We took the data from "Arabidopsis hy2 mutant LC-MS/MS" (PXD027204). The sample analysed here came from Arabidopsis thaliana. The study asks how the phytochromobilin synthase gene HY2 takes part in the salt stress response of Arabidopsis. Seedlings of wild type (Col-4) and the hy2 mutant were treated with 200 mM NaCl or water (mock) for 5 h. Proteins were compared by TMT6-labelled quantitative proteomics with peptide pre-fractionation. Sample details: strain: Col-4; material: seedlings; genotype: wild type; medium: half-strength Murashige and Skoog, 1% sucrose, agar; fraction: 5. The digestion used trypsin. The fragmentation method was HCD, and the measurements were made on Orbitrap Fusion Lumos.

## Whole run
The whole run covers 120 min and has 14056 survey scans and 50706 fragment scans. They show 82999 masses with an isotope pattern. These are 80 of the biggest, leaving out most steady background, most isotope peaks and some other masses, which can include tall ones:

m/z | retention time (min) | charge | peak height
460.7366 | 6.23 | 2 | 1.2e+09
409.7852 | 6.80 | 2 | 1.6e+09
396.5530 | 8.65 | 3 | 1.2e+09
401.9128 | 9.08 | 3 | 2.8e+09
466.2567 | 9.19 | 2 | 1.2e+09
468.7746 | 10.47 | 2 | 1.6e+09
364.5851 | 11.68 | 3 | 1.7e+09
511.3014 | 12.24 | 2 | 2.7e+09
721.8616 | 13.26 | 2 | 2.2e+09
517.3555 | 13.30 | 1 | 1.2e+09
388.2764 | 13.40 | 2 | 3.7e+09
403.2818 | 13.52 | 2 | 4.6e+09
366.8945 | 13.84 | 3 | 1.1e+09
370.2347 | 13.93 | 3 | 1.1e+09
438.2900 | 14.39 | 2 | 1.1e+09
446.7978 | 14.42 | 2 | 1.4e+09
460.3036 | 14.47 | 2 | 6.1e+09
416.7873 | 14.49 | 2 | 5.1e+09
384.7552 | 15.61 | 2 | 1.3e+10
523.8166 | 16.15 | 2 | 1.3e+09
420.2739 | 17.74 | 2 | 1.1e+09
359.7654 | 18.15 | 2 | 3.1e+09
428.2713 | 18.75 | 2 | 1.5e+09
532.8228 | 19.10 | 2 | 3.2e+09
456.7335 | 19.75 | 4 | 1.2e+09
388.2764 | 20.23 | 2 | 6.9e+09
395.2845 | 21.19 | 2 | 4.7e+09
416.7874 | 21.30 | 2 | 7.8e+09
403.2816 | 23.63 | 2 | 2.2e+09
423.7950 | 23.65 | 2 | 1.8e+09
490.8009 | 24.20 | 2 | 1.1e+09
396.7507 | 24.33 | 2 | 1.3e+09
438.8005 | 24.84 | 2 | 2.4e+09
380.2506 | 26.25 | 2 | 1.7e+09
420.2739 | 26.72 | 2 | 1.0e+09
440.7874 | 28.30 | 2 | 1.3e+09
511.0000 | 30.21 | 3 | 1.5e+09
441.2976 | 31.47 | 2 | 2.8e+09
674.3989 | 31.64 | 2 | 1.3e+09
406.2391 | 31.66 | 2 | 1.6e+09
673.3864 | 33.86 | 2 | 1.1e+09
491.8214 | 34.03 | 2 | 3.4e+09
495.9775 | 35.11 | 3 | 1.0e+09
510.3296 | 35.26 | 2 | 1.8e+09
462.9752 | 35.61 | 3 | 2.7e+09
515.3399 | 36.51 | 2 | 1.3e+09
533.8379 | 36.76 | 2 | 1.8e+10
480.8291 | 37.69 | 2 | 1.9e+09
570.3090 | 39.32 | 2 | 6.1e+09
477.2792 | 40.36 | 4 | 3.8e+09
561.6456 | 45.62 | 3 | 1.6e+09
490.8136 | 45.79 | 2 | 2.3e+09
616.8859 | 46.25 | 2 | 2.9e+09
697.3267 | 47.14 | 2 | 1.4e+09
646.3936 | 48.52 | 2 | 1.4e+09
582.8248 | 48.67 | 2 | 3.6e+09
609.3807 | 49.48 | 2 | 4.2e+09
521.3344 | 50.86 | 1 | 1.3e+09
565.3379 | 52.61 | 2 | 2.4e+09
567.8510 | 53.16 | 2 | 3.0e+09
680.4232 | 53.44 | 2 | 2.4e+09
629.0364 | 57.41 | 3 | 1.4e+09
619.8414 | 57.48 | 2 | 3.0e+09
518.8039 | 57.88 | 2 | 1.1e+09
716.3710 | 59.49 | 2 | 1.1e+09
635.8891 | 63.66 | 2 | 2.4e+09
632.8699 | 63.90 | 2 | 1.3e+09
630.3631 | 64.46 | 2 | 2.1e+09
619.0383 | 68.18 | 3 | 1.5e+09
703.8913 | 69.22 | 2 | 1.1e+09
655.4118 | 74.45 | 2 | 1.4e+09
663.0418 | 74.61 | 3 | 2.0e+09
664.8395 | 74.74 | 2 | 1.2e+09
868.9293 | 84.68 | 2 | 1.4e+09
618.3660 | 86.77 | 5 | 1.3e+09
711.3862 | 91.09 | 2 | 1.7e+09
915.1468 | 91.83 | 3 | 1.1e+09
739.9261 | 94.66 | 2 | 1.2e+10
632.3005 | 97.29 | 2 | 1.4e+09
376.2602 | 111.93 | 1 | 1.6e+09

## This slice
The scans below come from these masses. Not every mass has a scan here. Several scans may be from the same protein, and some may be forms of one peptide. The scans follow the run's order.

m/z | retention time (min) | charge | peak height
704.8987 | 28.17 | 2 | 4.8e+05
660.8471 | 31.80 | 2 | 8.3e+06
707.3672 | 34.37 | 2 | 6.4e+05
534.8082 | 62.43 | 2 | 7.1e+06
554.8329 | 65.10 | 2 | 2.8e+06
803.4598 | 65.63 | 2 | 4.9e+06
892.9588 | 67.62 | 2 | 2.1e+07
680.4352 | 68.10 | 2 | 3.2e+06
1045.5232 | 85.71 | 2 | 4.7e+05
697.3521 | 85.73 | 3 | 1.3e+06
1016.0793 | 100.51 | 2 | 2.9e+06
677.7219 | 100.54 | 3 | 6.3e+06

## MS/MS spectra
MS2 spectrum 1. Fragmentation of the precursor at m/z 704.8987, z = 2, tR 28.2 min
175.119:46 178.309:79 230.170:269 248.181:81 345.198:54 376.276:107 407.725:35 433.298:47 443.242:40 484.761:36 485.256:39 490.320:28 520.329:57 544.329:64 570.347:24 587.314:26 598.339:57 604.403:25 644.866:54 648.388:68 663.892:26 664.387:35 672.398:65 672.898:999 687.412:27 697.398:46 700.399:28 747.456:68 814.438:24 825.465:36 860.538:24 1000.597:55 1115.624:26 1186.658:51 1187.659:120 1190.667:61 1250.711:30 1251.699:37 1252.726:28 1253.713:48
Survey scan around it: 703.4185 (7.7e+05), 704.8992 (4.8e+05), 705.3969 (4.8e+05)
Best hit: [+229.1629]-DGM[+15.9949]IVQSGK[+229.1629]
Estimated confidence: 0.90
Next best: none in contention
Explained peaks: {"whole tag": 230.170, "b(1)": 345.198, "y(1)": 376.276, "y(2)": 433.298, "b(3)-CH4SO": 485.256, "y(3)": 520.329, "b(4)-CH4SO": 598.339, "y(4)": 648.388, "prec-CH4SO²⁺": 672.898, "y(5)": 747.456, "b(6)-CH4SO": 825.465, "y(6)": 860.538, "y(8)-CH4SO": 1000.597}

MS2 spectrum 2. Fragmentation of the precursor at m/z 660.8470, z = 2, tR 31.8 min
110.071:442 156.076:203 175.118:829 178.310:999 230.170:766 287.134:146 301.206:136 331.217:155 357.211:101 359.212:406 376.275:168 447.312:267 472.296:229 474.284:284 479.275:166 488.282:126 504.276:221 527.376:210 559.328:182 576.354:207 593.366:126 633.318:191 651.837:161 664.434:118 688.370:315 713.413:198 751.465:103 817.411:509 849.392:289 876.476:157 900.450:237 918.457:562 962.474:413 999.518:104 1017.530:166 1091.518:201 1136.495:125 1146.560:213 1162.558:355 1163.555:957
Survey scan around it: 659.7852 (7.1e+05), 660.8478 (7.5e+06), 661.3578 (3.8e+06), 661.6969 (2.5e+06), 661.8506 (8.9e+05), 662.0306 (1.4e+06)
Best hit: [+229.1629]-ELSEETVER
Estimated confidence: 0.99
Next best: none in contention
Explained peaks: {"y(1)": 175.118, "whole tag": 230.170, "y(2)-NH3": 287.134, "a(1)": 331.217, "b(1)": 359.212, "b(2)": 472.296, "y(4)": 504.276, "b(3)": 559.328, "y(5)": 633.318, "prec-H2O²⁺": 651.837, "b(4)": 688.370, "b(5)": 817.411, "y(7)": 849.392, "b(6)-H2O": 900.450, "b(6)": 918.457, "y(8)": 962.474, "b(7)-H2O": 999.518, "b(7)": 1017.530, "b(8)": 1146.560}
Looks chimeric with: [+229.1629]-ALLHSSHMYHEAK[+229.1629], 3+, precursor 661.36. Ions: y(1) 376.275, y(2) 447.312, b(3) 527.376, y(3) 576.354, b(4) 664.434, y(4) 713.413, b(5) 751.465, y(5) 876.476

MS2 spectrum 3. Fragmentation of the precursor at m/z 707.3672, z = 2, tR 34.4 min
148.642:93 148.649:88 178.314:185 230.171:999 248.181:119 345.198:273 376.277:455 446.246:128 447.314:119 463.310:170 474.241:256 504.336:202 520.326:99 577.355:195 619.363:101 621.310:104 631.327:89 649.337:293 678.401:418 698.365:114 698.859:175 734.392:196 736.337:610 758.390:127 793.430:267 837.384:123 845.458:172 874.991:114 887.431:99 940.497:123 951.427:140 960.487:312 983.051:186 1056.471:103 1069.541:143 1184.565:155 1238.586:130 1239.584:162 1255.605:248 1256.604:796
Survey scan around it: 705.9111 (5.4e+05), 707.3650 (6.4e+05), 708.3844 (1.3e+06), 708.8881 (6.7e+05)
Best hit: [+229.1629]-DEFDTNSK[+229.1629]
Estimated confidence: 0.99
Next best: none in contention
Explained peaks: {"whole tag": 230.171, "b(1)": 345.198, "y(1)": 376.277, "a(2)": 446.246, "y(2)": 463.310, "b(2)": 474.241, "y(3)": 577.355, "b(3)": 621.310, "y(4)": 678.401, "prec-H2O²⁺": 698.365, "prec-NH3²⁺": 698.859, "b(4)": 736.337, "y(5)": 793.430, "b(5)": 837.384, "y(6)": 940.497, "b(6)": 951.427, "y(7)": 1069.541}

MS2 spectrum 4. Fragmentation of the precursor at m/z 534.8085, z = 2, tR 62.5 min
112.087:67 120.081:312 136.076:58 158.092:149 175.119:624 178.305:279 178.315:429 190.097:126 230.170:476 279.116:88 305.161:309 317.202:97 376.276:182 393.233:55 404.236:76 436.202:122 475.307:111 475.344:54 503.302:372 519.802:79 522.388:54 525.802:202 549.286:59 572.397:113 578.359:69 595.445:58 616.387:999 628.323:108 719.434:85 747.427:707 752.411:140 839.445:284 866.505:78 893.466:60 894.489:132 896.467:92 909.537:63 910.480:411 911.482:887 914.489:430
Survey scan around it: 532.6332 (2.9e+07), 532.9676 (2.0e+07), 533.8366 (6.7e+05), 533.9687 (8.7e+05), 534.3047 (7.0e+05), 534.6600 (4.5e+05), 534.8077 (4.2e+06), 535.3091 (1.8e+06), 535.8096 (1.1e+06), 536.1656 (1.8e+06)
Best hit: [+229.1629]-SSVLMFR
Estimated confidence: 0.98
Next best: none in contention
Explained peaks: {"immonium R-NH3": 112.087, "immonium F": 120.081, "y(1)-NH3": 158.092, "y(1)": 175.119, "whole tag": 230.170, "int. MF": 279.116, "y(2)-NH3": 305.161, "b(1)": 317.202, "b(2)": 404.236, "y(3)-NH3": 436.202, "a(3)": 475.307, "b(3)": 503.302, "prec-H2O²⁺": 525.802, "y(4)-NH3": 549.286, "b(4)": 616.387, "a(5)": 719.434, "b(5)": 747.427, "y(6)": 752.411, "a(6)": 866.505, "b(6)": 894.489}

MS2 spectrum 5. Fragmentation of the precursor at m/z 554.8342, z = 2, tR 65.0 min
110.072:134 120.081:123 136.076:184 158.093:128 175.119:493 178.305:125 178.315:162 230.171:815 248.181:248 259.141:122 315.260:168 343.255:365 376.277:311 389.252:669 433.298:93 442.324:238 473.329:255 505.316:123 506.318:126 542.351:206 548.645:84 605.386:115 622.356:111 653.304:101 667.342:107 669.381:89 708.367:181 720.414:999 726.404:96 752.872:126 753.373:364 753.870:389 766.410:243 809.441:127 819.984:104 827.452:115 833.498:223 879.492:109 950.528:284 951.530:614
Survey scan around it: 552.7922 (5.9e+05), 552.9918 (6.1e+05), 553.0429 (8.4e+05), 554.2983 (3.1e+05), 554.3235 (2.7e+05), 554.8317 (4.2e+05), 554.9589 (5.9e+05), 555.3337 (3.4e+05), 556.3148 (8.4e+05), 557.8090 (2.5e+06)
Best hit: [+229.1629]-LVYDITR
Estimated confidence: 0.45
Next best: [+229.1629]-IVYDITR [0.45]; [+229.1629]-IVYDLTR [0.05]
Mass alone cannot separate the I and L versions.
Explained peaks for the leading candidate: {"immonium Y": 136.076, "y(1)-NH3": 158.093, "y(1)": 175.119, "whole tag": 230.171, "y(2)-NH3": 259.141, "a(1)": 315.260, "b(1)": 343.255, "y(3)": 389.252, "b(2)": 442.324, "b(3)": 605.386, "y(5)": 667.342, "b(4)": 720.414, "y(6)": 766.410, "b(5)": 833.498}

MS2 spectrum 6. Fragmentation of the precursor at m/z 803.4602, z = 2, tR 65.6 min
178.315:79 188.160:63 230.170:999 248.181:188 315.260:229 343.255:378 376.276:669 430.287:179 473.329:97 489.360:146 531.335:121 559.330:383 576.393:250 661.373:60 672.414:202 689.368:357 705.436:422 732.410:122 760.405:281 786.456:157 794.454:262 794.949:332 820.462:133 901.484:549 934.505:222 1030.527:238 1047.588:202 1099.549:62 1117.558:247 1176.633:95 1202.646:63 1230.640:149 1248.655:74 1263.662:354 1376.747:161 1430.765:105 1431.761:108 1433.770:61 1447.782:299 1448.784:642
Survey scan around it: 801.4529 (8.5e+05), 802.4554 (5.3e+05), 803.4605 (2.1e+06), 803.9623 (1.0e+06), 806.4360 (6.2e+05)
Best hit: [+229.1629]-LSELNDESIK[+229.1629]
Estimated confidence: 0.99
Next best: none in contention
Explained peaks: {"whole tag": 230.170, "a(1)": 315.260, "b(1)": 343.255, "y(1)": 376.276, "b(2)": 430.287, "y(2)": 489.360, "a(3)": 531.335, "b(3)": 559.330, "y(3)": 576.393, "b(4)": 672.414, "y(4)": 705.436, "b(5)": 786.456, "prec-H2O²⁺": 794.454, "prec-NH3²⁺": 794.949, "y(5)": 820.462, "b(6)": 901.484, "y(6)": 934.505, "b(7)": 1030.527, "y(7)": 1047.588, "b(8)-H2O": 1099.549, "b(8)": 1117.558, "y(8)": 1176.633, "a(9)": 1202.646, "b(9)": 1230.640, "y(9)": 1263.662}

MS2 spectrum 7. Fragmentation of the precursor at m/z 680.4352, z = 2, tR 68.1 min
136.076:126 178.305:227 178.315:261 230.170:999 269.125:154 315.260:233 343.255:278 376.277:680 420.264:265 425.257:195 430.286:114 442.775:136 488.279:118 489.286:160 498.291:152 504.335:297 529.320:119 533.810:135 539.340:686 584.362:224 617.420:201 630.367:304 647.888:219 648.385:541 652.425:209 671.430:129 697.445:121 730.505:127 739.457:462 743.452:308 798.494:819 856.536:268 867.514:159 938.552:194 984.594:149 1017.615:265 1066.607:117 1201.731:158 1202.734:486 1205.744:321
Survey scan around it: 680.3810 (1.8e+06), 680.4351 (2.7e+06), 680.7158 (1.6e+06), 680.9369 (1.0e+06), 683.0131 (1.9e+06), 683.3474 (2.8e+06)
Best hit: [+229.1629]-LSAELIQK[+229.1629]
Estimated confidence: 0.90
Next best: none in contention
Explained peaks: {"whole tag": 230.170, "a(1)": 315.260, "b(1)": 343.255, "y(1)": 376.277, "b(2)": 430.286, "y(2)": 504.335, "y(3)": 617.420, "b(4)": 630.367, "prec-H2O²⁺": 671.430, "y(4)": 730.505, "b(5)": 743.452, "b(6)": 856.536, "b(7)": 984.594, "y(7)": 1017.615}

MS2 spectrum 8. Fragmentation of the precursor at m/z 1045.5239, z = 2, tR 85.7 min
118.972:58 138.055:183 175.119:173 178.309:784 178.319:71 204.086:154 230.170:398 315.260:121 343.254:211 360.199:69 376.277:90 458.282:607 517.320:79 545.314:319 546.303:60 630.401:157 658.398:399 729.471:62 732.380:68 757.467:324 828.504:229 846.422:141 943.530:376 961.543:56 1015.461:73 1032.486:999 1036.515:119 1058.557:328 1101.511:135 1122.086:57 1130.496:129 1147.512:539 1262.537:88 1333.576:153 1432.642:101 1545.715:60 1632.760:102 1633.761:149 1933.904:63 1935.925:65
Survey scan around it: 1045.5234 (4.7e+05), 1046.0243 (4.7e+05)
Best hit: [+229.1629]-LDSLVADN[+0.9840]GENWSVGQR
Estimated confidence: 0.99
Next best: none in contention
Explained peaks: {"y(1)": 175.119, "whole tag": 230.170, "a(1)": 315.260, "b(1)": 343.254, "y(3)": 360.199, "b(2)": 458.282, "a(3)": 517.320, "b(3)": 545.314, "y(5)": 546.303, "a(4)": 630.401, "b(4)": 658.398, "a(5)": 729.471, "y(6)": 732.380, "b(5)": 757.467, "b(6)": 828.504, "y(7)": 846.422, "b(7)": 943.530, "y(9)-NH3": 1015.461, "y(9)": 1032.486, "prec-H2O²⁺": 1036.515, "b(8)": 1058.557, "y(10)-NH3": 1130.496, "y(10)": 1147.512, "y(11)": 1262.537, "y(12)": 1333.576, "y(13)": 1432.642, "y(15)": 1632.760, "y(15) M+1": 1633.761}

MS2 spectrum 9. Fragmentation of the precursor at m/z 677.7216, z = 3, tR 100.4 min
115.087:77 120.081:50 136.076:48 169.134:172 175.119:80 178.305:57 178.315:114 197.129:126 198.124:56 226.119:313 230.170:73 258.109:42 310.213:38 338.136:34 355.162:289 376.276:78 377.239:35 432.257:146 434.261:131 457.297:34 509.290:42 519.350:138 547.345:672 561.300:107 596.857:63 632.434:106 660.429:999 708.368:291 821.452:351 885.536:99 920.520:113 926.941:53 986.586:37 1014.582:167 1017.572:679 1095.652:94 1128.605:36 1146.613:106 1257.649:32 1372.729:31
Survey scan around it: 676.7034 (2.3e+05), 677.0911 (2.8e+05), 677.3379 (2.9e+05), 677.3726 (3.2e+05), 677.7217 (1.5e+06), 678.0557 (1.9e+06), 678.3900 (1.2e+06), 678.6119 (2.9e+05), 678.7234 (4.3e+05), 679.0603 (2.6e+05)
Best hit: [+229.1629]-FGIIPQEPVLFEGTVR
Estimated confidence: 0.99
Next best: none in contention
Explained peaks: {"immonium F": 120.081, "int. PV-CO": 169.134, "y(1)": 175.119, "int. PV": 197.129, "int. PQ-CO": 198.124, "int. PQ": 226.119, "whole tag": 230.170, "int. QE": 258.109, "int. PVL": 310.213, "int. PQE": 355.162, "b(1)": 377.239, "y(4)": 432.257, "b(2)": 434.261, "y(9)²⁺": 509.290, "a(3)": 519.350, "b(3)": 547.345, "y(5)": 561.300, "a(4)": 632.434, "b(4)": 660.429, "y(6)": 708.368, "y(7)": 821.452, "b(6)": 885.536, "y(8)": 920.520, "a(7)": 986.586, "b(7)": 1014.582, "y(9)": 1017.572, "y(10)-H2O": 1128.605, "y(10)": 1146.613, "y(11)-NH3": 1257.649}

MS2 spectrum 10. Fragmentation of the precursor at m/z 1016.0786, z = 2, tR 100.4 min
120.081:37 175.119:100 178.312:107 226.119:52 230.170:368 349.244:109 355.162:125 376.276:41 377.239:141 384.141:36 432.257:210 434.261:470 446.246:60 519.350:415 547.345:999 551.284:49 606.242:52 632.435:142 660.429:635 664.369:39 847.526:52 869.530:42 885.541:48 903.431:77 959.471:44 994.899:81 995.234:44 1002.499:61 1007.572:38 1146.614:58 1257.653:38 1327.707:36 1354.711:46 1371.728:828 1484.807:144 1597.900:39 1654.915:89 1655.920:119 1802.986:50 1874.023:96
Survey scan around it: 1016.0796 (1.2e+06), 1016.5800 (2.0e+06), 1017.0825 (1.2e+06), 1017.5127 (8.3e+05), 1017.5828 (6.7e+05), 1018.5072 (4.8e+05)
Same neutral mass as scan 9, in a different charge state and at about the same time. Shared peaks include scan 9's b(1), b(2), b(3), b(4), b(6), y(1), y(4) and y(10).
Best hit: [+229.1629]-FGIIPQEPVLFEGTVR
Estimated confidence: 0.90
Next best: none in contention
Explained peaks: {"immonium F": 120.081, "y(1)": 175.119, "int. PQ": 226.119, "whole tag": 230.170, "a(1)": 349.244, "int. PQE": 355.162, "b(1)": 377.239, "y(4)": 432.257, "b(2)": 434.261, "a(3)": 519.350, "b(3)": 547.345, "int. PQEPV": 551.284, "a(4)": 632.435, "b(4)": 660.429, "int. PQEPVL": 664.369, "b(6)": 885.541, "prec-NH3²⁺": 1007.572, "y(10)": 1146.614, "y(11)-NH3": 1257.653, "y(12)-NH3": 1354.711, "y(12)": 1371.728, "y(13)": 1484.807, "y(14)": 1597.900, "y(15)": 1654.915, "y(15) M+1": 1655.920}

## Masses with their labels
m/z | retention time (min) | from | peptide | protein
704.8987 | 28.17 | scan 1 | [+229.1629]-DGM[+15.9949]IVQSGK[+229.1629] | ABCC14
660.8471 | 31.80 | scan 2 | [+229.1629]-ELSEETVER | ABCC14
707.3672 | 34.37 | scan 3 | [+229.1629]-DEFDTNSK[+229.1629] | RABA5B
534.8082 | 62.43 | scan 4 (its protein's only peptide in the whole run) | [+229.1629]-SSVLMFR | OEP37 (rests on one peptide)
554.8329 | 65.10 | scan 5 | [+229.1629]-LVYDITR (I or L uncertain) | RABA5B (or a close relative)
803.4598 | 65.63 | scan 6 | [+229.1629]-LSELNDESIK[+229.1629] | ABCC14
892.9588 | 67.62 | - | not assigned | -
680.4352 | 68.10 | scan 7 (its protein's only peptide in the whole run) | [+229.1629]-LSAELIQK[+229.1629] | Glutaredoxin-like protein (A0A7G2F1Y6) (rests on one peptide)
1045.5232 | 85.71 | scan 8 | [+229.1629]-LDSLVADN[+0.9840]GENWSVGQR | ABCC14
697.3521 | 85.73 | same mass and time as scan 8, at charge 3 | [+229.1629]-LDSLVADN[+0.9840]GENWSVGQR | ABCC14
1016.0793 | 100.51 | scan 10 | [+229.1629]-FGIIPQEPVLFEGTVR | ABCC14 (or a close relative)
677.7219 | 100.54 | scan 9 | [+229.1629]-FGIIPQEPVLFEGTVR | ABCC14 (or a close relative)

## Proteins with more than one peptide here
- Scans 1, 2, 6, 8, 9 and 10: 5 peptides of ABC transporter C family member 14 (ABCC14, Q9LZJ5). These scans cover residues 621-629, 837-845, 928-937, 1374-1389 and 1423-1439 of its 1539 residues. 1 of the peptides could also come from a close relative.
- Scans 3 and 5: 2 peptides of Ras-related protein RABA5b (RABA5B, Q9SRS5). These scans cover residues 35-42 and 90-96 of its 217 residues. 1 of the peptides could also come from a close relative.